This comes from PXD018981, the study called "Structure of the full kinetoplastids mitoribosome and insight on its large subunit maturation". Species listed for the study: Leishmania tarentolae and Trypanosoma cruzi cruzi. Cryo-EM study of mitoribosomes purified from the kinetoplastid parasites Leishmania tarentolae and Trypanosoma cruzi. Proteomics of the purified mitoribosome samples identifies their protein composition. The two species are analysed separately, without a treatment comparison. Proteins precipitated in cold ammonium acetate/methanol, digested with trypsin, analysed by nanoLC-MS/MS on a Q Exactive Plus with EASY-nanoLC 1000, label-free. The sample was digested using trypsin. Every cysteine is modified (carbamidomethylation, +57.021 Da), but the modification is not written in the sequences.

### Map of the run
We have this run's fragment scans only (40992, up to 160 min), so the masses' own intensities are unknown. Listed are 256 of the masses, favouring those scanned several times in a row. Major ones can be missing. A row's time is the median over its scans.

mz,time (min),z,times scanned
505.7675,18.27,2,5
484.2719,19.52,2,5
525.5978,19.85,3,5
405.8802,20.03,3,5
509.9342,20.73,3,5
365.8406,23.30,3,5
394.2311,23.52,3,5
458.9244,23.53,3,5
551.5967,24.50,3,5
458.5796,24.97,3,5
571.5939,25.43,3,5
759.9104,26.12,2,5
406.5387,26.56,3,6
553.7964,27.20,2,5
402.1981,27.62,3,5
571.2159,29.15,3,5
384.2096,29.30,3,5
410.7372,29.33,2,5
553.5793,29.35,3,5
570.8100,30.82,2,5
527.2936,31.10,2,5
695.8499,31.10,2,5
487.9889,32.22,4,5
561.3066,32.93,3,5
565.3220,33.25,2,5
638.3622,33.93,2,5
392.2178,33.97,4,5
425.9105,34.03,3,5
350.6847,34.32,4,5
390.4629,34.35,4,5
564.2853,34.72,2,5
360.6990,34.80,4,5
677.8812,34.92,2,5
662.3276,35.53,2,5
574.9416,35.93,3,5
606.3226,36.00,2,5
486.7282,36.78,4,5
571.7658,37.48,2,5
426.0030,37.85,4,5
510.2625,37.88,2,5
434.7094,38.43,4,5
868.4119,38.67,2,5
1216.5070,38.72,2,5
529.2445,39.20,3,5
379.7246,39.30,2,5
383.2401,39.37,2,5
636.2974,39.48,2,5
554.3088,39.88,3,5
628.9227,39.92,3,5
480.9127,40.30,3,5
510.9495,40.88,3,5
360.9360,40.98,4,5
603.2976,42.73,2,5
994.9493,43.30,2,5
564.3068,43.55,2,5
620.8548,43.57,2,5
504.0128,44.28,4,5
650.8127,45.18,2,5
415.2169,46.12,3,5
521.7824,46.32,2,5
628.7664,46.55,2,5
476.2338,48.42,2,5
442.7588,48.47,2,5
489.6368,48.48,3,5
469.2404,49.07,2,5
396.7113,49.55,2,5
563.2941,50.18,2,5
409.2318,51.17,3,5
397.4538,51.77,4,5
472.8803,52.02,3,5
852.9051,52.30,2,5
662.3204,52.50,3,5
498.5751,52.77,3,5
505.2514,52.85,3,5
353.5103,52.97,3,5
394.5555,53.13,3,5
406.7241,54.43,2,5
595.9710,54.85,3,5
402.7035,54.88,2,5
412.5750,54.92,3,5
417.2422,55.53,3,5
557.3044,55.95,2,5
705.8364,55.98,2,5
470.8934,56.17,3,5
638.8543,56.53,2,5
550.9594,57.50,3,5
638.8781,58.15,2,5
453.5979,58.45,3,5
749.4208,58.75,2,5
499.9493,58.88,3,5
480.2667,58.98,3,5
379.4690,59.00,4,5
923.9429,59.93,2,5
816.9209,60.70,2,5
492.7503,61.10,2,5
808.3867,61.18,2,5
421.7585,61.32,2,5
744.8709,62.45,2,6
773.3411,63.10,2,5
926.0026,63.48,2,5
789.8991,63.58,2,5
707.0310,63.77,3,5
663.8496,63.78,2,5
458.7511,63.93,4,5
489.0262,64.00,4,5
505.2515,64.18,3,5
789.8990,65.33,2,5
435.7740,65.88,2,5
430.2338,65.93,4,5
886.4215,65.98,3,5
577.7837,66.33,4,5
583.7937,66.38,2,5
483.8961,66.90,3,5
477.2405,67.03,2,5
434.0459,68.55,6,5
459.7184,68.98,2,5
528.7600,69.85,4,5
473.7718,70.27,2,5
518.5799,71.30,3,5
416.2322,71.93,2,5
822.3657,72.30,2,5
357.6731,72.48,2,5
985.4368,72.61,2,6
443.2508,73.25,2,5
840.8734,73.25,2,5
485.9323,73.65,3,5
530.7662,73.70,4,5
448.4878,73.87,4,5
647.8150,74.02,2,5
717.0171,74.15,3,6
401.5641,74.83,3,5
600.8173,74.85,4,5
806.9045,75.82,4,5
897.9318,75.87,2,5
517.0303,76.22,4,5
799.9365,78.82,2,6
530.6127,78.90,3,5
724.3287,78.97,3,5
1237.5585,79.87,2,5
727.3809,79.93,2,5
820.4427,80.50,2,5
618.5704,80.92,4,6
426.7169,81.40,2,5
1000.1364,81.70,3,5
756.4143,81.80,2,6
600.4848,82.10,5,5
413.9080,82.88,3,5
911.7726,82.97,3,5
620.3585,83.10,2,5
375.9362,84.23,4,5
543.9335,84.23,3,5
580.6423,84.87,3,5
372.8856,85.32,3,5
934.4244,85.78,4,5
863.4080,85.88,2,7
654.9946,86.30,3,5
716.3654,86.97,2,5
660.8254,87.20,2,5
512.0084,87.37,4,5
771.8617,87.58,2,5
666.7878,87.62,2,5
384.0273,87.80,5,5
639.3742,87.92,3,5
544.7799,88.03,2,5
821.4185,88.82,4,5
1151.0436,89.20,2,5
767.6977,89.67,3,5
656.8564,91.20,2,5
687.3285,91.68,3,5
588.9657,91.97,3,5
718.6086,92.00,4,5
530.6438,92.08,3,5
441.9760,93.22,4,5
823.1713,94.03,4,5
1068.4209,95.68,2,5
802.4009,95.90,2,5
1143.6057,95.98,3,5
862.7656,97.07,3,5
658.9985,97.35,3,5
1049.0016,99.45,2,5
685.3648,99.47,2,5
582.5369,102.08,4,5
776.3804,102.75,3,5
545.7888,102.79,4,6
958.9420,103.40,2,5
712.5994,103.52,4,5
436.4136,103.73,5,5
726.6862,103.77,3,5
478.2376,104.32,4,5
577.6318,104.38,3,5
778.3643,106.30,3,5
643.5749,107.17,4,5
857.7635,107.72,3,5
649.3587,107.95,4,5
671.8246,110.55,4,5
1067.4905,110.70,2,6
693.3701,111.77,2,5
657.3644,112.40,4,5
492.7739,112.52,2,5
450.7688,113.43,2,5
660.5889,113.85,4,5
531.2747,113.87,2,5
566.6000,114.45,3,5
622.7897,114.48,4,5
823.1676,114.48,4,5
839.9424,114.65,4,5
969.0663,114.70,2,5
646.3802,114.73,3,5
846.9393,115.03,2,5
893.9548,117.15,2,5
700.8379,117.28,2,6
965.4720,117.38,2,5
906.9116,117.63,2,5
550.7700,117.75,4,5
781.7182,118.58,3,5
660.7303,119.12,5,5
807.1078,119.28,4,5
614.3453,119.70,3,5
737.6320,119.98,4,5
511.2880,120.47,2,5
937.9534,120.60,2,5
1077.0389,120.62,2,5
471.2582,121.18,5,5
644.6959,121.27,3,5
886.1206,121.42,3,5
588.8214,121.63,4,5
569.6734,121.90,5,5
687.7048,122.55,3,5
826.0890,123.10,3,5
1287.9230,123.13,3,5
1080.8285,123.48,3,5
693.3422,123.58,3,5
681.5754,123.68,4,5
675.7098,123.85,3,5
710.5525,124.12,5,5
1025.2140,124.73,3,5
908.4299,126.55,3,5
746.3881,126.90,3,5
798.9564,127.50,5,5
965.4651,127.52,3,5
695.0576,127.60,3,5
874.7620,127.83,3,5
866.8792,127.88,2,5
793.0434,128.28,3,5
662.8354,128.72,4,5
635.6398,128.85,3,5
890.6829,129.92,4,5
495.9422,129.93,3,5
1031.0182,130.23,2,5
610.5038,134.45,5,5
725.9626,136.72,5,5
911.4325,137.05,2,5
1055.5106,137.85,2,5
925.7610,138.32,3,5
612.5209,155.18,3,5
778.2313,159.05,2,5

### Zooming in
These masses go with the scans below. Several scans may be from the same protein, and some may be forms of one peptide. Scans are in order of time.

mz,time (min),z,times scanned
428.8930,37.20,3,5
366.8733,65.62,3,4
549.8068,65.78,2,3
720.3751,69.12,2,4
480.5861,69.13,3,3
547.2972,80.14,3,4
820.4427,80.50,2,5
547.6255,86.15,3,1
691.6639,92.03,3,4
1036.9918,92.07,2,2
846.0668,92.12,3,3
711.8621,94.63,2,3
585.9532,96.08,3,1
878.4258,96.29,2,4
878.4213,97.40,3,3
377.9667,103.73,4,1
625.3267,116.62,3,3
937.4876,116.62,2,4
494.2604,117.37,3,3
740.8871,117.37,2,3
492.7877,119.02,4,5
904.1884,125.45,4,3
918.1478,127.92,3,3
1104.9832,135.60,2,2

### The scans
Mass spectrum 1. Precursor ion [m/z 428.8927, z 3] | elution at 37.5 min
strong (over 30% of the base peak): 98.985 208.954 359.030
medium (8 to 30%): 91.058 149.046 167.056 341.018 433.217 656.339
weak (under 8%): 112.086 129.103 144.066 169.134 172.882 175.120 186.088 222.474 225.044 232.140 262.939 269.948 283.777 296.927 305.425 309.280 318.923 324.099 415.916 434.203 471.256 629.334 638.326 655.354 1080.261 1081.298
Match: no peptide assigned

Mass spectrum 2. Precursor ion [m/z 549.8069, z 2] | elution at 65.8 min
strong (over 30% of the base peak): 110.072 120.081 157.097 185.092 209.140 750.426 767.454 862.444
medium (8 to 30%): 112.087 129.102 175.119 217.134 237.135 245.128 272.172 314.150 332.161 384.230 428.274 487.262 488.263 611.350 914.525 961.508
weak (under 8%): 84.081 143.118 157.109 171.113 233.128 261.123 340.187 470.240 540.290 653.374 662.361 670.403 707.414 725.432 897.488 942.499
Match: SPFPLERPR
Confidence: very strong
Alternatives: none found
Source protein: Uncharacterized protein (LtaPh_1301300, A0A640KC34)
Fragment matches: 112.087: immonium R-NH3 | 120.081: immonium F | 157.097: a2+ | 157.109: y1-H2O+ | 175.119: y1+ | 185.092: b2+ | 217.134: int. PF-CO | 245.128: int. PF | 272.172: y2+ | 314.150: b3-H2O+ | 332.161: b3+ | 340.187: int. PLE | 384.230: y6++ | 428.274: y3+ | 540.290: y4-NH3+ | 653.374: y5-NH3+ | 670.403: y5+ | 750.426: y6-NH3+ | 767.454: y6+ | 897.488: y7-NH3+ | 914.525: y7+

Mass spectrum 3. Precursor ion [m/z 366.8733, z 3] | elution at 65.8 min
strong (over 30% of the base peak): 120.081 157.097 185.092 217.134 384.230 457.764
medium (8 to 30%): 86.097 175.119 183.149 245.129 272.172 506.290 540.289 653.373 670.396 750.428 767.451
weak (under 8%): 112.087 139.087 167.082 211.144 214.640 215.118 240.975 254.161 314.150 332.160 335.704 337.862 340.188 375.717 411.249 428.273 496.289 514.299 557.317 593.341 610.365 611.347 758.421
Same neutral mass as scan 2, at another charge and at about the same time. The peaks in common include scan 2's b2+, b3+, y1+, y2+, y3+, y5+, y6+ and y6++.
Match: SPFPLERPR
Confidence: very strong
Alternatives: none found
Source protein: Uncharacterized protein (LtaPh_1301300, A0A640KC34)
Fragment matches: 86.097: immonium L/I | 112.087: immonium R-NH3 | 120.081: immonium F | 157.097: a2+ | 167.082: b2-H2O+ | 175.119: y1+ | 183.149: int. PL-CO | 185.092: b2+ | 211.144: int. PL | 214.640: y3++ | 217.134: int. PF-CO | 245.129: int. PF | 254.161: y2-H2O+ | 272.172: y2+ | 314.150: b3-H2O+ | 332.160: b3+ | 335.704: y5++ | 337.862: y8+++ | 340.188: int. PLE | 375.717: y6-NH3++ | 384.230: y6++ | 411.249: y3-NH3+ | 428.273: y3+ | 457.764: y7++ | 496.289: int. PLER | 506.290: y8++ | 540.289: y4-NH3+ | 557.317: y4+ | 593.341: int. PLERP | 653.373: y5-NH3+ | 670.396: y5+ | 750.428: y6-NH3+ | 767.451: y6+

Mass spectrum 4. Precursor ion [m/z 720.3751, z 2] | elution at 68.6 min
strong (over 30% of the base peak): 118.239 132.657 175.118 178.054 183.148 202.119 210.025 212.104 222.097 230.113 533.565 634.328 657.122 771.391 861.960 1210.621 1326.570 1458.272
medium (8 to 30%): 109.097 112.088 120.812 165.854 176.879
Match: QTPLTQHIASMGR
Confidence: strong
Alternatives: none found
Source protein: Uncharacterized protein (LtaPh_3215351, A0A640KQ23)
Fragment matches: 175.118: y1+ | 202.119: a2+ | 212.104: b2-H2O+ | 230.113: b2+ | 634.328: y6+ | 771.391: y7+ | 1210.621: y11+

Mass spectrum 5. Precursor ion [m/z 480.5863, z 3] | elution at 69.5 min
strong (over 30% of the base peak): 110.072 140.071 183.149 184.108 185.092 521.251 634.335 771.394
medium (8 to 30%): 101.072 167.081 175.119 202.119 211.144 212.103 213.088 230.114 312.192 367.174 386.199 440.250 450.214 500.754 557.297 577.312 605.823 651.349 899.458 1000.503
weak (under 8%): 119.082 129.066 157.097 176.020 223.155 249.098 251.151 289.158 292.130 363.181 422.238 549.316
The same neutral mass as scan 4, in a different charge state. The peaks in common include scan 4's b2+, y1+, y6+ and y7+.
Match: QTPLTQHIASMGR
Confidence: very strong
Alternatives: none found
Source protein: Uncharacterized protein (LtaPh_3215351, A0A640KQ23)
Fragment matches: 101.072: a1+ | 110.072: immonium H | 175.119: y1+ | 183.149: int. PL-CO | 202.119: a2+ | 211.144: int. PL | 212.103: b2-H2O+ | 213.088: b2-NH3+ | 223.155: int. HI-CO | 230.114: b2+ | 251.151: int. HI | 312.192: int. TPL | 363.181: y3+ | 367.174: int. TQH | 386.199: y7++ | 422.238: b4-H2O+ | 440.250: b4+ | 450.214: y4+ | 500.754: y9++ | 521.251: y5+ | 557.297: y10++ | 577.312: int. PLTQH | 605.823: y11++ | 634.335: y6+ | 651.349: b6-H2O+ | 771.394: y7+ | 899.458: y8+ | 1000.503: y9+

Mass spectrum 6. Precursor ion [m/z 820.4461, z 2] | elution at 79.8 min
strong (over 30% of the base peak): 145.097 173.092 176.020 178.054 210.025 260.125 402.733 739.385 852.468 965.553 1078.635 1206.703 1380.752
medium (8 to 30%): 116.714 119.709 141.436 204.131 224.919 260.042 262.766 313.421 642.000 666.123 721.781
Match: TASSSQLLLNEHLAR
Confidence: very strong
Alternatives: none found
Source protein: Uncharacterized protein (LtaPh_3215351, A0A640KQ23)
Fragment matches: 145.097: a2+ | 173.092: b2+ | 260.125: b3+ | 739.385: y6+ | 852.468: y7+ | 965.553: y8+ | 1078.635: y9+ | 1206.703: y10+ | 1380.752: y12+

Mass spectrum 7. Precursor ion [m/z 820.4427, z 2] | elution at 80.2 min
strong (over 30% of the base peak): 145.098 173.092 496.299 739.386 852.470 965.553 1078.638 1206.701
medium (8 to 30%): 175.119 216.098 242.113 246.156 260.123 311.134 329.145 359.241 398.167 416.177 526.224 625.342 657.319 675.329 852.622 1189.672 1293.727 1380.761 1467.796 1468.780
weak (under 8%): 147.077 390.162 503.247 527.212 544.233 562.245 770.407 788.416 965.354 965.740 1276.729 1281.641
Same precursor as scan 6 and at about the same time. Shared peaks include scan 6's b2+, b3+, y6+, y7+, y8+, y9+, y10+ and y12+.
Match: TASSSQLLLNEHLAR
Confidence: very strong
Alternatives: none found
Source protein: Uncharacterized protein (LtaPh_3215351, A0A640KQ23)
Fragment matches: 145.098: a2+ | 173.092: b2+ | 175.119: y1+ | 216.098: int. SQ | 242.113: b3-H2O+ | 246.156: y2+ | 260.123: b3+ | 329.145: b4-H2O+ | 359.241: y3+ | 390.162: int. SSSQ | 416.177: b5-H2O+ | 496.299: y4+ | 544.233: b6-H2O+ | 562.245: b6+ | 625.342: y5+ | 657.319: b7-H2O+ | 675.329: b7+ | 739.386: y6+ | 770.407: b8-H2O+ | 788.416: b8+ | 852.470: y7+ | 965.553: y8+ | 1078.638: y9+ | 1189.672: y10-NH3+ | 1206.701: y10+ | 1281.641: b12+ | 1293.727: y11+ | 1380.761: y12+ | 1467.796: y13+

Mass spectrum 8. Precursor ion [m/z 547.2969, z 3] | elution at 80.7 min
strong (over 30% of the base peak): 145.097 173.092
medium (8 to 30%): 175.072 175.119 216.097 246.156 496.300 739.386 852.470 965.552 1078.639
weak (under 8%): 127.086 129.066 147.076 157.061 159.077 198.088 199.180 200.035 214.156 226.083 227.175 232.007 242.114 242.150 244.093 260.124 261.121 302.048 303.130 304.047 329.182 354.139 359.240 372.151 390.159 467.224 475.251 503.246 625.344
Same neutral mass as scan 7, at another charge and at about the same time. Recurring here: scan 7's y2+, y3+, y4+, y5+, y6+, y7+, y8+ and y9+.
Match: TASSSQLLLNEHLAR
Confidence: very strong
Alternatives: none found
Source protein: Uncharacterized protein (LtaPh_3215351, A0A640KQ23)
Fragment matches: 145.097: a2+ | 147.076: int. SS-CO | 157.061: int. SS-H2O | 159.077: int. AS | 173.092: b2+ | 175.072: int. SS | 175.119: y1+ | 198.088: int. SQ-H2O | 199.180: int. LL-CO | 214.156: int. QL-CO | 216.097: int. SQ | 226.083: int. NE-H2O | 227.175: int. LL | 242.114: b3-H2O+ | 242.150: int. QL | 244.093: int. NE | 246.156: y2+ | 260.124: b3+ | 303.130: int. SSQ | 329.182: int. SQL | 359.240: y3+ | 390.159: int. SSSQ | 496.300: y4+ | 625.344: y5+ | 739.386: y6+ | 852.470: y7+ | 965.552: y8+ | 1078.639: y9+

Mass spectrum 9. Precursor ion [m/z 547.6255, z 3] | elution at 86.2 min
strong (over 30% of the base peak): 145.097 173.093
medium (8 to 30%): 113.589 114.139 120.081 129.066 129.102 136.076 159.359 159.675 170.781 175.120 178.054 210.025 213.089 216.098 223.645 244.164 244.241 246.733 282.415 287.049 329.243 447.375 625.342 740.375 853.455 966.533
Against scan 6, the neutral mass is about 0.98 Da heavier. Recurring here: scan 6's b2+. Moved by the same mass: scan 6's y6+ to 740.375, y7+ to 853.455, y8+ to 966.533.
Match: TASSSQLLLN[Deamidated]EHLAR
Confidence: strong
Alternatives: none found
Source protein: Uncharacterized protein (LtaPh_3215351, A0A640KQ23)
Fragment matches: 145.097: a2+ | 173.093: b2+ | 175.120: y1+ | 216.098: int. SQ | 625.342: y5+ | 740.375: y6+ | 853.455: y7+ | 966.533: y8+

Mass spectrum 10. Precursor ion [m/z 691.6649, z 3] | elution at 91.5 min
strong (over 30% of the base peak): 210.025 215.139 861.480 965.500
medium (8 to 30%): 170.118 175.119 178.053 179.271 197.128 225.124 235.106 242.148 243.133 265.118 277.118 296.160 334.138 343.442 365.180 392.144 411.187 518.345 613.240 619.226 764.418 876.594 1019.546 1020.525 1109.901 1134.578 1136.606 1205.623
Match: EIADFEYADGTPSSISSKR
Confidence: strong
Alternatives: none found
Source protein: Uncharacterized protein (LtaPh_1301300, A0A640KC34)
Fragment matches: 175.119: y1+ | 215.139: a2+ | 225.124: b2-H2O+ | 235.106: int. YA | 243.133: b2+ | 277.118: int. FE | 296.160: b3-H2O+ | 334.138: int. ADF | 392.144: int. DFE | 411.187: b4-H2O+ | 764.418: y7+ | 861.480: y8+ | 1019.546: y10+ | 1134.578: y11+ | 1205.623: y12+

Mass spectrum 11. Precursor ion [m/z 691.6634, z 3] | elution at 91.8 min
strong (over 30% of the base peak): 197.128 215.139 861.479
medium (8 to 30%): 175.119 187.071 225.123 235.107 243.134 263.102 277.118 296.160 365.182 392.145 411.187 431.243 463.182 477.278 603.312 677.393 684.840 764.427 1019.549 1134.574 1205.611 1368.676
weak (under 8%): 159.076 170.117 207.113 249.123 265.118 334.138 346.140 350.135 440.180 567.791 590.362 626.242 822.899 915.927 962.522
The same precursor as scan 10 and at about the same time. The peaks in common include that scan's b2+, y1+, y7+, y8+, y10+, y11+ and y12+.
Match: EIADFEYADGTPSSISSKR
Confidence: very strong
Alternatives: none found
Source protein: Uncharacterized protein (LtaPh_1301300, A0A640KC34)
Fragment matches: 159.076: int. GT | 175.119: y1+ | 187.071: int. AD | 207.113: int. YA-CO | 215.139: a2+ | 225.123: b2-H2O+ | 235.107: int. YA | 243.134: b2+ | 249.123: int. FE-CO | 263.102: int. DF | 277.118: int. FE | 296.160: b3-H2O+ | 334.138: int. ADF | 350.135: int. YAD | 392.145: int. DFE | 411.187: b4-H2O+ | 431.243: y8++ | 440.180: int. FEY | 463.182: int. ADFE | 477.278: y4+ | 567.791: y11++ | 590.362: y5+ | 603.312: y12++ | 677.393: y6+ | 684.840: y13++ | 764.427: y7+ | 822.899: y15++ | 861.479: y8+ | 915.927: y17++ | 962.522: y9+ | 1019.549: y10+ | 1134.574: y11+ | 1205.611: y12+ | 1368.676: y13+

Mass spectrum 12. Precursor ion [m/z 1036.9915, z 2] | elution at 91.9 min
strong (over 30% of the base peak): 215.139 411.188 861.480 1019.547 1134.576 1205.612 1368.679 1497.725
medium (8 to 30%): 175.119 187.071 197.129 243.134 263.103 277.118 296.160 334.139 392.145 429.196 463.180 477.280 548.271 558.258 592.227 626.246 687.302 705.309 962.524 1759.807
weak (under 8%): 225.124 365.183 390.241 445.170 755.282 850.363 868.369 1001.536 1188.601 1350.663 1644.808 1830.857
Same neutral mass as scan 11, at another charge and at about the same time. Recurring here: scan 11's y1+, y4+, y8+, y9+, y10+, y11+, y12+ and y13+.
Match: EIADFEYADGTPSSISSKR
Confidence: very strong
Alternatives: none found
Source protein: Uncharacterized protein (LtaPh_1301300, A0A640KC34)
Fragment matches: 175.119: y1+ | 187.071: int. AD | 215.139: a2+ | 225.124: b2-H2O+ | 243.134: b2+ | 263.103: int. DF | 277.118: int. FE | 296.160: b3-H2O+ | 334.139: int. ADF | 390.241: y3+ | 392.145: int. DFE | 411.188: b4-H2O+ | 429.196: b4+ | 463.180: int. ADFE | 477.280: y4+ | 558.258: b5-H2O+ | 687.302: b6-H2O+ | 705.309: b6+ | 850.363: b7-H2O+ | 861.480: y8+ | 868.369: b7+ | 962.524: y9+ | 1001.536: y10-H2O+ | 1019.547: y10+ | 1134.576: y11+ | 1188.601: y12-NH3+ | 1205.612: y12+ | 1350.663: y13-H2O+ | 1368.679: y13+ | 1497.725: y14+ | 1644.808: y15+ | 1759.807: y16+ | 1830.857: y17+

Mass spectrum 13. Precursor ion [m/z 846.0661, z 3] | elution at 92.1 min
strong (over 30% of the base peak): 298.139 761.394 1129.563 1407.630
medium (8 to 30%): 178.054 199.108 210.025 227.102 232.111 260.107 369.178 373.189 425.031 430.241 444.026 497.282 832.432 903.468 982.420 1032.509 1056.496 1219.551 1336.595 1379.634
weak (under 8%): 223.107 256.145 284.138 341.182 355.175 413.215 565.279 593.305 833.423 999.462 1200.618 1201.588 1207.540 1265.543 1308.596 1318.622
Match: SSYTGERNSPWAAPEAAPAYPSAR
Confidence: strong
Alternatives: none found
Source protein: Uncharacterized protein (LtaPh_1301300, A0A640KC34)
Fragment matches: 199.108: int. PE-CO | 227.102: int. PE | 256.145: int. PW-CO | 284.138: int. PW | 298.139: int. APE | 355.175: int. PWA | 369.178: int. AAPE | 413.215: y4-NH3+ | 430.241: y4+ | 565.279: y11++ | 593.305: y5+ | 761.394: y7+ | 832.432: y8+ | 903.468: y9+ | 982.420: b9+ | 1032.509: y10+ | 1129.563: y11+ | 1265.543: b11+ | 1308.596: a12+ | 1336.595: b12+ | 1379.634: a13+ | 1407.630: b13+

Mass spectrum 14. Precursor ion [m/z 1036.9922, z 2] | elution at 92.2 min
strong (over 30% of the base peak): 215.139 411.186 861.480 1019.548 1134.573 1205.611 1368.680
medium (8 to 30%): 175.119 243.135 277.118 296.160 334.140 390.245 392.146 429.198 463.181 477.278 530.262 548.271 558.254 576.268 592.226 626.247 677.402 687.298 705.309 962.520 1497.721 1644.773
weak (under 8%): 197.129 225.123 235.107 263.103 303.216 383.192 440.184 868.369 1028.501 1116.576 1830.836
The same precursor as scan 12 and at about the same time. Recurring here: that scan's y9+, y10+, y11+, y12+, y13+, y14+, y15+ and y17+.
Match: EIADFEYADGTPSSISSKR
Confidence: very strong
Alternatives: none found
Source protein: Uncharacterized protein (LtaPh_1301300, A0A640KC34)
Fragment matches: 175.119: y1+ | 215.139: a2+ | 225.123: b2-H2O+ | 235.107: int. YA | 243.135: b2+ | 263.103: int. DF | 277.118: int. FE | 296.160: b3-H2O+ | 303.216: y2+ | 334.140: int. ADF | 390.245: y3+ | 392.146: int. DFE | 411.186: b4-H2O+ | 429.198: b4+ | 440.184: int. FEY | 463.181: int. ADFE | 477.278: y4+ | 548.271: a5+ | 558.254: b5-H2O+ | 576.268: b5+ | 677.402: y6+ | 687.298: b6-H2O+ | 705.309: b6+ | 861.480: y8+ | 868.369: b7+ | 962.520: y9+ | 1019.548: y10+ | 1116.576: y11-H2O+ | 1134.573: y11+ | 1205.611: y12+ | 1368.680: y13+ | 1497.721: y14+ | 1644.773: y15+ | 1830.836: y17+

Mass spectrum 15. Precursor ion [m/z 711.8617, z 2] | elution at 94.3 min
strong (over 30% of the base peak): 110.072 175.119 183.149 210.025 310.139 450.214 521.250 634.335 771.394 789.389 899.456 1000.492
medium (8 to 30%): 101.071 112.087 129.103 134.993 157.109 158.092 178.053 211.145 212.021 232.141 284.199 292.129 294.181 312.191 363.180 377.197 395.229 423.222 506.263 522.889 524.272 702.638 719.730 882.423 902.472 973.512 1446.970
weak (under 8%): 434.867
Relative to scan 4, the neutral mass is about 17.03 Da lighter. The peaks in common include scan 4's y1+, y6+ and y7+.
Match: [Gln->pyro-Glu]-QTPLTQHIASMGR
Confidence: very strong
Alternatives: none found
Source protein: Uncharacterized protein (LtaPh_3215351, A0A640KQ23)
Fragment matches: 101.071: immonium Q | 110.072: immonium H | 112.087: immonium R-NH3 | 157.109: y1-H2O+ | 158.092: y1-NH3+ | 175.119: y1+ | 183.149: int. PL-CO | 211.145: int. PL | 232.141: y2+ | 292.129: b3-H2O+ | 294.181: int. TPL-H2O | 310.139: b3+ | 312.191: int. TPL | 363.180: y3+ | 377.197: y7-H2O++ | 395.229: a4+ | 423.222: b4+ | 450.214: y4+ | 506.263: b5-H2O+ | 521.250: y5+ | 524.272: b5+ | 634.335: y6+ | 771.394: y7+ | 789.389: b7+ | 882.423: y8-NH3+ | 899.456: y8+ | 902.472: b8+ | 973.512: b9+ | 1000.492: y9+

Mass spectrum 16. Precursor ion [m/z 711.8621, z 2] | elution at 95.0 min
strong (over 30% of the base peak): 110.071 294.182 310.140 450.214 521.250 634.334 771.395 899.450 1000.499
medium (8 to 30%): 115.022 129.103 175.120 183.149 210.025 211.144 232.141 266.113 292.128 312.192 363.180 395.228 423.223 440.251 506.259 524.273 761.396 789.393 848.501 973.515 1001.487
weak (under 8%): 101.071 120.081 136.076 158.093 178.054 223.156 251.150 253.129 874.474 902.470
The same precursor as scan 15. The peaks in common include that scan's y2+, y3+, y4+, y5+, y6+, y7+, y8+ and y9+.
Match: [Gln->pyro-Glu]-QTPLTQHIASMGR
Confidence: very strong
Alternatives: none found
Source protein: Uncharacterized protein (LtaPh_3215351, A0A640KQ23)
Fragment matches: 101.071: immonium Q | 110.071: immonium H | 158.093: y1-NH3+ | 175.120: y1+ | 183.149: int. PL-CO | 211.144: int. PL | 223.156: int. HI-CO | 232.141: y2+ | 251.150: int. HI | 292.128: b3-H2O+ | 294.182: int. TPL-H2O | 310.140: b3+ | 312.192: int. TPL | 363.180: y3+ | 395.228: a4+ | 423.223: b4+ | 440.251: int. PLTQ | 450.214: y4+ | 506.259: b5-H2O+ | 521.250: y5+ | 524.273: b5+ | 634.334: y6+ | 761.396: a7+ | 771.395: y7+ | 789.393: b7+ | 874.474: a8+ | 899.450: y8+ | 902.470: b8+ | 973.515: b9+ | 1000.499: y9+

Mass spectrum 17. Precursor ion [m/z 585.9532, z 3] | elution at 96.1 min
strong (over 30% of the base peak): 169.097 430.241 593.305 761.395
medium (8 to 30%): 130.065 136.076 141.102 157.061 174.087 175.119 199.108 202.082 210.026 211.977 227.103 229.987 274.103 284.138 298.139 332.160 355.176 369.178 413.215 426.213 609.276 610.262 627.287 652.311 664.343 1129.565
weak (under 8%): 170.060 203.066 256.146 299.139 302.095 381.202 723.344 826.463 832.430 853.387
Against scan 13, this peptide measures about 780.34 Da lighter. Shared peaks include scan 13's y4+, y5+, y7+, y8+ and y11+. Shifted by that mass: scan 13's b9+ to 202.082 (b2+ here), b13+ to 627.287 (b6+ here).
Match: NSPWAAPEAAPAYPSAR
Confidence: very strong
Alternatives: none found
Source protein: Uncharacterized protein (LtaPh_1301300, A0A640KC34)
Fragment matches: 136.076: immonium Y | 141.102: int. AP-CO | 169.097: int. AP | 174.087: a2+ | 175.119: y1+ | 199.108: int. PE-CO | 202.082: b2+ | 227.103: int. PE | 256.146: int. PW-CO | 284.138: int. PW | 298.139: int. APE | 299.139: b3+ | 332.160: int. PAY | 355.176: int. PWA | 369.178: int. AAPE | 381.202: y7++ | 413.215: y4-NH3+ | 426.213: int. PWAA | 430.241: y4+ | 593.305: y5+ | 609.276: b6-H2O+ | 610.262: b6-NH3+ | 627.287: b6+ | 652.311: int. PWAAPE | 664.343: y6+ | 761.395: y7+ | 832.430: y8+ | 853.387: b8+ | 1129.565: y11+

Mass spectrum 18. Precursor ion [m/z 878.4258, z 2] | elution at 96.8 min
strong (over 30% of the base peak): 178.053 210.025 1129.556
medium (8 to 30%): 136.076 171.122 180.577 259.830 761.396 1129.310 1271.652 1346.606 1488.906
Match: NSPWAAPEAAPAYPSAR
Confidence: weak
Alternatives: none found
Source protein: Uncharacterized protein (LtaPh_1301300, A0A640KC34), if the peptide is right
Fragment matches: 136.076: immonium Y | 761.396: y7+ | 1129.556: y11+ | 1271.652: y13+

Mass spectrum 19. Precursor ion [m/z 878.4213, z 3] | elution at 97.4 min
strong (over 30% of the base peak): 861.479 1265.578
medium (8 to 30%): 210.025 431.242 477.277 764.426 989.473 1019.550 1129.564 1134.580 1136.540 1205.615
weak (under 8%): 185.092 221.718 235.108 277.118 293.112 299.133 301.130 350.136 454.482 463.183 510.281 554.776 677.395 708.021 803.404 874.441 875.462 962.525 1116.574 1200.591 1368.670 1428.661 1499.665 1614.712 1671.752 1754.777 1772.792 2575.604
Against scan 10, the neutral mass is about 560.27 Da heavier. Recurring here: that scan's y7+, y8+, y10+, y11+ and y12+. Shifted by that mass: that scan's b2+ to 803.404 (b7+ here).
Match: YGPSREIADFEYADGTPSSISSKR
Confidence: very strong
Alternatives: none found
Source protein: Uncharacterized protein (LtaPh_1301300, A0A640KC34)
Fragment matches: 185.092: int. PS | 235.108: int. YA | 277.118: int. FE | 293.112: int. EY | 350.136: int. YAD | 431.242: y8++ | 463.183: int. ADFE | 477.277: y4+ | 510.281: y10++ | 677.395: y6+ | 764.426: y7+ | 803.404: b7+ | 861.479: y8+ | 874.441: b8+ | 962.525: y9+ | 989.473: b9+ | 1019.550: y10+ | 1116.574: y11-H2O+ | 1134.580: y11+ | 1136.540: b10+ | 1205.615: y12+ | 1265.578: b11+ | 1368.670: y13+ | 1428.661: b12+ | 1499.665: b13+ | 1614.712: b14+ | 1671.752: b15+ | 1754.777: b16-H2O+ | 1772.792: b16+

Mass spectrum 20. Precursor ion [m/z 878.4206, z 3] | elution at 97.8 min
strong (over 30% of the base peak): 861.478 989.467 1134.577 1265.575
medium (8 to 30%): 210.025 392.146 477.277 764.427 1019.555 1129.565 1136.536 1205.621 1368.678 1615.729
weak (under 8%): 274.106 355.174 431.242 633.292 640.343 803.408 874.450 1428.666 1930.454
Same precursor as scan 19 and at about the same time. Shared peaks include that scan's y4+, y7+, y8+, y8++, y10+, y11+, y12+ and y13+.
Match: YGPSREIADFEYADGTPSSISSKR
Confidence: strong
Alternatives: none found
Source protein: Uncharacterized protein (LtaPh_1301300, A0A640KC34)
Fragment matches: 274.106: int. DGT | 392.146: int. DFE | 431.242: y8++ | 477.277: y4+ | 633.292: b11++ | 764.427: y7+ | 803.408: b7+ | 861.478: y8+ | 874.450: b8+ | 989.467: b9+ | 1019.555: y10+ | 1134.577: y11+ | 1136.536: b10+ | 1205.621: y12+ | 1265.575: b11+ | 1368.678: y13+ | 1428.666: b12+

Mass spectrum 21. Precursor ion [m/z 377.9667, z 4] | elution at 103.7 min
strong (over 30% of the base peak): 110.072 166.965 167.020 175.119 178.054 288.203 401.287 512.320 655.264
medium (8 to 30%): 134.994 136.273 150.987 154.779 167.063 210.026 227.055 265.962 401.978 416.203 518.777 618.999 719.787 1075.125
Match: HHQDHLLVQLIR
Confidence: strong
Alternatives: none found
Source protein: Uncharacterized protein (LtaPh_1301300, A0A640KC34)
Fragment matches: 110.072: immonium H | 175.119: y1+ | 288.203: y2+ | 401.287: y3+ | 512.320: y4-NH3+ | 655.264: b5+

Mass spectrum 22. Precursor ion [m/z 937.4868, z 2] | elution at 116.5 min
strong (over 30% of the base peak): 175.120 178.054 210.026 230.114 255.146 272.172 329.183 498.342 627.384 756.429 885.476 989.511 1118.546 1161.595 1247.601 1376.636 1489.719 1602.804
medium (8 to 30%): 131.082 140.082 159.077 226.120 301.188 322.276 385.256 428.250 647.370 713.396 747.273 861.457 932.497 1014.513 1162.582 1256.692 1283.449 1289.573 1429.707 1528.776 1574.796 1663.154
Match: SAAVVERFEEEELLPR
Confidence: very strong
Alternatives: none found
Source protein: Uncharacterized protein (LtaPh_1301300, A0A640KC34)
Fragment matches: 131.082: a2+ | 159.077: b2+ | 175.120: y1+ | 230.114: b3+ | 255.146: y2-NH3+ | 272.172: y2+ | 301.188: a4+ | 329.183: b4+ | 385.256: y3+ | 428.250: b5+ | 498.342: y4+ | 627.384: y5+ | 713.396: b7+ | 756.429: y6+ | 885.476: y7+ | 989.511: b9+ | 1014.513: y8+ | 1118.546: b10+ | 1247.601: b11+ | 1376.636: b12+ | 1429.707: y11-NH3+ | 1489.719: b13+ | 1528.776: y12-NH3+ | 1602.804: b14+

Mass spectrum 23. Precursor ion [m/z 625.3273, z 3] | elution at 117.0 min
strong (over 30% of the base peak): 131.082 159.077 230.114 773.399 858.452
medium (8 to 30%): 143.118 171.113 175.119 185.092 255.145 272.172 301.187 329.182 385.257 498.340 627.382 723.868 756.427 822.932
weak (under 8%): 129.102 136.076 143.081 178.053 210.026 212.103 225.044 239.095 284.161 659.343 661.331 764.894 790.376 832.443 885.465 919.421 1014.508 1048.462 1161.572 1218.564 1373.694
Same neutral mass as scan 22, in a different charge state. Recurring here: that scan's y1+, y2+, y3+, y4+, y5+, y6+, y7+ and y8+.
Match: SAAVVERFEEEELLPR
Confidence: very strong
Alternatives: none found
Source protein: Uncharacterized protein (LtaPh_1301300, A0A640KC34)
Fragment matches: 131.082: a2+ | 143.081: int. AA | 143.118: int. AV-CO | 159.077: b2+ | 171.113: int. AV | 175.119: y1+ | 212.103: b3-H2O+ | 230.114: b3+ | 255.145: y2-NH3+ | 272.172: y2+ | 301.187: a4+ | 329.182: b4+ | 385.257: y3+ | 498.340: y4+ | 627.382: y5+ | 659.343: y10++ | 723.868: y11++ | 756.427: y6+ | 773.399: y12++ | 822.932: y13++ | 858.452: y14++ | 885.465: y7+ | 1014.508: y8+ | 1161.572: y9+

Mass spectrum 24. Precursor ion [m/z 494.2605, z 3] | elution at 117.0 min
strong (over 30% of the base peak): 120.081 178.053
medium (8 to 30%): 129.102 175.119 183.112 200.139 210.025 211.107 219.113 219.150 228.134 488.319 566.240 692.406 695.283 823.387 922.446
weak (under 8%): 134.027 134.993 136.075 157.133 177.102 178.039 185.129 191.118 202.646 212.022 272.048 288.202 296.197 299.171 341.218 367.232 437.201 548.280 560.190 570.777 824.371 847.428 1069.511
Match: LNLAFVKEEMMR
Confidence: very strong
Alternatives: none found
Source protein: Uncharacterized protein (LtaPh_3215351, A0A640KQ23)
Fragment matches: 120.081: immonium F | 157.133: int. LA-CO | 175.119: y1+ | 185.129: int. LA | 191.118: int. AF-CO | 200.139: a2+ | 211.107: b2-NH3+ | 219.113: int. AF | 228.134: b2+ | 299.171: int. NLA | 341.218: b3+ | 437.201: y3+ | 566.240: y4+ | 570.777: y9++ | 695.283: y5+ | 823.387: y6+ | 922.446: y7+ | 1069.511: y8+
Another precursor seems to contribute: IYRDIEGFSLLR, charge 3, m/z 494.61; its peaks: 288.202: y2+ | 488.319: y4+ | 548.280: b4+ | 692.406: y6+ | 847.428: b7+

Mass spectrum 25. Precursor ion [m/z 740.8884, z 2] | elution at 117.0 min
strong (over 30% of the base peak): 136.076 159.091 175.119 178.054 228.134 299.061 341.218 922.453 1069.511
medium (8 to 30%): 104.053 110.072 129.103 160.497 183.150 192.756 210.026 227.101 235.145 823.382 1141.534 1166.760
The same neutral mass as scan 24, in a different charge state and at about the same time. Shared peaks include scan 24's b2+, b3+, y1+, y6+, y7+ and y8+.
Match: LNLAFVKEEMMR
Confidence: very strong
Alternatives: none found
Source protein: Uncharacterized protein (LtaPh_3215351, A0A640KQ23)
Fragment matches: 104.053: immonium M | 175.119: y1+ | 228.134: b2+ | 341.218: b3+ | 823.382: y6+ | 922.453: y7+ | 1069.511: y8+

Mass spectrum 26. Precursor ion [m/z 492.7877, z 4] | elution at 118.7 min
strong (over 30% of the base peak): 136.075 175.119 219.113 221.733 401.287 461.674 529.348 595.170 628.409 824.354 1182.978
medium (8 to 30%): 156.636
Match: FALKHHQDHLLVQLIR
Confidence: strong
Alternatives: none found
Source protein: Uncharacterized protein (LtaPh_1301300, A0A640KC34)
Fragment matches: 175.119: y1+ | 219.113: b2+ | 401.287: y3+ | 529.348: y4+ | 628.409: y5+

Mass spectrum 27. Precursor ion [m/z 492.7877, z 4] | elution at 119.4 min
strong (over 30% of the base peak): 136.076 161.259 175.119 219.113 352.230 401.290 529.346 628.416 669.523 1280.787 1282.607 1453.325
The same precursor as scan 26. Recurring here: scan 26's b2+, y1+, y3+, y4+ and y5+.
Match: FALKHHQDHLLVQLIR
Confidence: strong
Alternatives: none found
Source protein: Uncharacterized protein (LtaPh_1301300, A0A640KC34)
Fragment matches: 175.119: y1+ | 219.113: b2+ | 401.290: y3+ | 529.346: y4+ | 628.416: y5+

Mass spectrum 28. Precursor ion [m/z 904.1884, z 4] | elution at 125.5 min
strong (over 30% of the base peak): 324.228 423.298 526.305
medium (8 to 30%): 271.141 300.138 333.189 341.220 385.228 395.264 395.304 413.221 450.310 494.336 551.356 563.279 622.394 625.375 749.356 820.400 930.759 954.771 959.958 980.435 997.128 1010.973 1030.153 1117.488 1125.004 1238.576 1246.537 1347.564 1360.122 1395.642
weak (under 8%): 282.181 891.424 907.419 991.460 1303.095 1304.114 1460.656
Match: AMPLLVGAAANENLNDTHLAHLTEHCAWTESAR
Confidence: very strong
Alternatives: none found
Source protein: Uncharacterized protein (LtaPh_3215351, A0A640KQ23)
Fragment matches: 271.141: int. GAAA | 300.138: b3+ | 324.228: int. PLL | 333.189: y3+ | 341.220: int. LVGA | 385.228: a4+ | 413.221: b4+ | 423.298: int. PLLV | 526.305: b5+ | 551.356: int. PLLVGA | 563.279: y5+ | 625.375: b6+ | 749.356: y6+ | 820.400: y7+ | 891.424: y15++ | 930.759: y24+++ | 959.958: y16++ | 980.435: y8+ | 997.128: y27+++ | 1030.153: y28+++ | 1117.488: y9+ | 1125.004: y19++ | 1238.576: y21++ | 1246.537: y10+ | 1303.095: y22++ | 1347.564: y11+ | 1360.122: y23++ | 1395.642: y24++ | 1460.656: y12+

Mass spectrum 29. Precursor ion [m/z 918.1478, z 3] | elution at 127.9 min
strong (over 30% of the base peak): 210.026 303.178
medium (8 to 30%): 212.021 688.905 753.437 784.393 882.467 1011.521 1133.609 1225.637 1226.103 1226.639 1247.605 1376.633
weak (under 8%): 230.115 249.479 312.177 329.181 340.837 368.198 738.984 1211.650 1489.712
Relative to scan 22, the neutral mass is about 878.46 Da heavier. Recurring here: that scan's b3+, b4+, b11+, b12+ and b13+.
Match: SAAVVERFEEEELLPRIPGTPEQR
Confidence: strong
Alternatives: none found
Source protein: Uncharacterized protein (LtaPh_1301300, A0A640KC34)
Fragment matches: 230.115: b3+ | 303.178: y2+ | 329.181: b4+ | 688.905: y12++ | 753.437: y13++ | 784.393: y7+ | 882.467: y15++ | 1011.521: y17-H2O++ | 1133.609: y10-NH3+ | 1225.637: b22++ | 1247.605: b11+ | 1376.633: b12+ | 1489.712: b13+

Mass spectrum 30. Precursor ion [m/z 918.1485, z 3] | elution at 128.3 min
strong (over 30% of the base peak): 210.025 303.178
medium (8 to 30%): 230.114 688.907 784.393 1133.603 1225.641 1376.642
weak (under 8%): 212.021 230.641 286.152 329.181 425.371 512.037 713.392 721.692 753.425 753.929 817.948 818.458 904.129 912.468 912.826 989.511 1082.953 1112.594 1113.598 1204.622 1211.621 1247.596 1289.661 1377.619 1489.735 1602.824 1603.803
Same precursor as scan 29 and at about the same time. The peaks in common include scan 29's b11+, b12+, b13+, b22++, y2+, y7+, y12++ and y13++.
Match: SAAVVERFEEEELLPRIPGTPEQR
Confidence: very strong
Alternatives: none found
Source protein: Uncharacterized protein (LtaPh_1301300, A0A640KC34)
Fragment matches: 230.114: b3+ | 286.152: y2-NH3+ | 303.178: y2+ | 329.181: b4+ | 688.907: y12++ | 713.392: b7+ | 753.425: y13++ | 753.929: y13++ isotope | 784.393: y7+ | 817.948: y14++ | 912.468: prec-NH3+++ | 989.511: b9+ | 1112.594: b20++ | 1133.603: y10-NH3+ | 1225.641: b22++ | 1247.596: b11+ | 1289.661: b23++ | 1376.642: b12+ | 1489.735: b13+ | 1602.824: b14+

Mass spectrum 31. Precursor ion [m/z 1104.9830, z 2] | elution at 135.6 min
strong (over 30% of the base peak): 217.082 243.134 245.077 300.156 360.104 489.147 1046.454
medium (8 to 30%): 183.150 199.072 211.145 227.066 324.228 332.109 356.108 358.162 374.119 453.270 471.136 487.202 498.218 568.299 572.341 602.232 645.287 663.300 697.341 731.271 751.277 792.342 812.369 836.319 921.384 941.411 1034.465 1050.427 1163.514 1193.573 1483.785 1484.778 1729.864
Match: IEGISEFEEEPILEDEDES
Confidence: strong
Alternatives: none found
Source protein: Uncharacterized protein (LtaPh_3215351, A0A640KQ23)
Fragment matches: 217.082: y2-H2O+ | 243.134: b2+ | 300.156: b3+ | 324.228: int. PIL | 332.109: y3-H2O+ | 356.108: int. EDE-H2O | 358.162: int. LED | 360.104: int. DED | 374.119: int. EDE | 453.270: int. EPIL | 487.202: int. LEDE | 489.147: int. EDED | 568.299: int. PILED | 697.341: int. PILEDE | 836.319: y7+ | 1034.465: b9+ | 1046.454: y9+ | 1163.514: b10+

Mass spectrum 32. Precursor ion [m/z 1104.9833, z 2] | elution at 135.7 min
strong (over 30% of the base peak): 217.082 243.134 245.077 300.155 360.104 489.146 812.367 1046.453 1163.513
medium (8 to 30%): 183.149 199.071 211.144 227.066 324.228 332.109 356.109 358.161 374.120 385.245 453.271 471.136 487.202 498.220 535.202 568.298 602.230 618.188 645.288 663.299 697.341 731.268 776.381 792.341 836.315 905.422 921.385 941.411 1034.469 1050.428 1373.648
The same precursor as scan 31 and at about the same time. The peaks in common include that scan's b2+, b3+, b9+, b10+, y7+ and y9+.
Match: IEGISEFEEEPILEDEDES
Confidence: strong
Alternatives: none found
Source protein: Uncharacterized protein (LtaPh_3215351, A0A640KQ23)
Fragment matches: 217.082: y2-H2O+ | 243.134: b2+ | 300.155: b3+ | 324.228: int. PIL | 332.109: y3-H2O+ | 356.109: int. EDE-H2O | 358.161: int. LED | 360.104: int. DED | 374.120: int. EDE | 453.271: int. EPIL | 487.202: int. LEDE | 489.146: int. EDED | 535.202: int. EFEE | 568.298: int. PILED | 697.341: int. PILEDE | 776.381: b7+ | 836.315: y7+ | 905.422: b8+ | 1034.469: b9+ | 1046.453: y9+ | 1163.513: b10+ | 1373.648: b12+

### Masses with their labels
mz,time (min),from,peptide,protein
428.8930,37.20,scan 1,unknown,-
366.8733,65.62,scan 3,SPFPLERPR,Uncharacterized protein (A0A640KC34)
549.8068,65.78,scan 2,SPFPLERPR,Uncharacterized protein (A0A640KC34)
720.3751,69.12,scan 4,QTPLTQHIASMGR,Uncharacterized protein (A0A640KQ23)
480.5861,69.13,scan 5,QTPLTQHIASMGR,Uncharacterized protein (A0A640KQ23)
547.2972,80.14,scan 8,TASSSQLLLNEHLAR,Uncharacterized protein (A0A640KQ23)
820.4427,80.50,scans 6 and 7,TASSSQLLLNEHLAR,Uncharacterized protein (A0A640KQ23)
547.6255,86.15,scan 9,TASSSQLLLN[Deamidated]EHLAR,Uncharacterized protein (A0A640KQ23)
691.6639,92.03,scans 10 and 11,EIADFEYADGTPSSISSKR,Uncharacterized protein (A0A640KC34)
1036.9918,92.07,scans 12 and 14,EIADFEYADGTPSSISSKR,Uncharacterized protein (A0A640KC34)
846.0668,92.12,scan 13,SSYTGERNSPWAAPEAAPAYPSAR,Uncharacterized protein (A0A640KC34)
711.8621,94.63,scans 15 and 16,[Gln->pyro-Glu]-QTPLTQHIASMGR,Uncharacterized protein (A0A640KQ23)
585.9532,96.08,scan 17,NSPWAAPEAAPAYPSAR,Uncharacterized protein (A0A640KC34)
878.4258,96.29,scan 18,NSPWAAPEAAPAYPSAR (uncertain),"Uncharacterized protein (A0A640KC34), if the peptide is right"
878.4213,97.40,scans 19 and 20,YGPSREIADFEYADGTPSSISSKR,Uncharacterized protein (A0A640KC34)
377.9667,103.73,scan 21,HHQDHLLVQLIR,Uncharacterized protein (A0A640KC34)
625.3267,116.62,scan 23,SAAVVERFEEEELLPR,Uncharacterized protein (A0A640KC34)
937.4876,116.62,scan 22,SAAVVERFEEEELLPR,Uncharacterized protein (A0A640KC34)
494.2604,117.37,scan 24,LNLAFVKEEMMR,Uncharacterized protein (A0A640KQ23)
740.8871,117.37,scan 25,LNLAFVKEEMMR,Uncharacterized protein (A0A640KQ23)
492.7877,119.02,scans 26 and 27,FALKHHQDHLLVQLIR,Uncharacterized protein (A0A640KC34)
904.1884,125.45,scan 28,AMPLLVGAAANENLNDTHLAHLTEHCAWTESAR,Uncharacterized protein (A0A640KQ23)
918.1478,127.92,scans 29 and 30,SAAVVERFEEEELLPRIPGTPEQR,Uncharacterized protein (A0A640KC34)
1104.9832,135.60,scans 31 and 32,IEGISEFEEEPILEDEDES,Uncharacterized protein (A0A640KQ23)

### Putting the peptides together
- Scans 2, 3, 10, 11, 12, 13, 14, 17, 19, 20, 21, 22, 23, 26, 27, 29 and 30: 9 peptides of Uncharacterized protein (LtaPh_1301300, A0A640KC34). These scans cover residues 28-60 and 81-144 of its 254 residues. Scan 18 may belong here too.
- Scans 4, 5, 6, 7, 8, 9, 15, 16, 24, 25, 28, 31 and 32: 5 peptides of Uncharacterized protein (LtaPh_3215351, A0A640KQ23). These scans cover residues 36-47, 53-85, 92-104 and 114-147 of its 147 residues.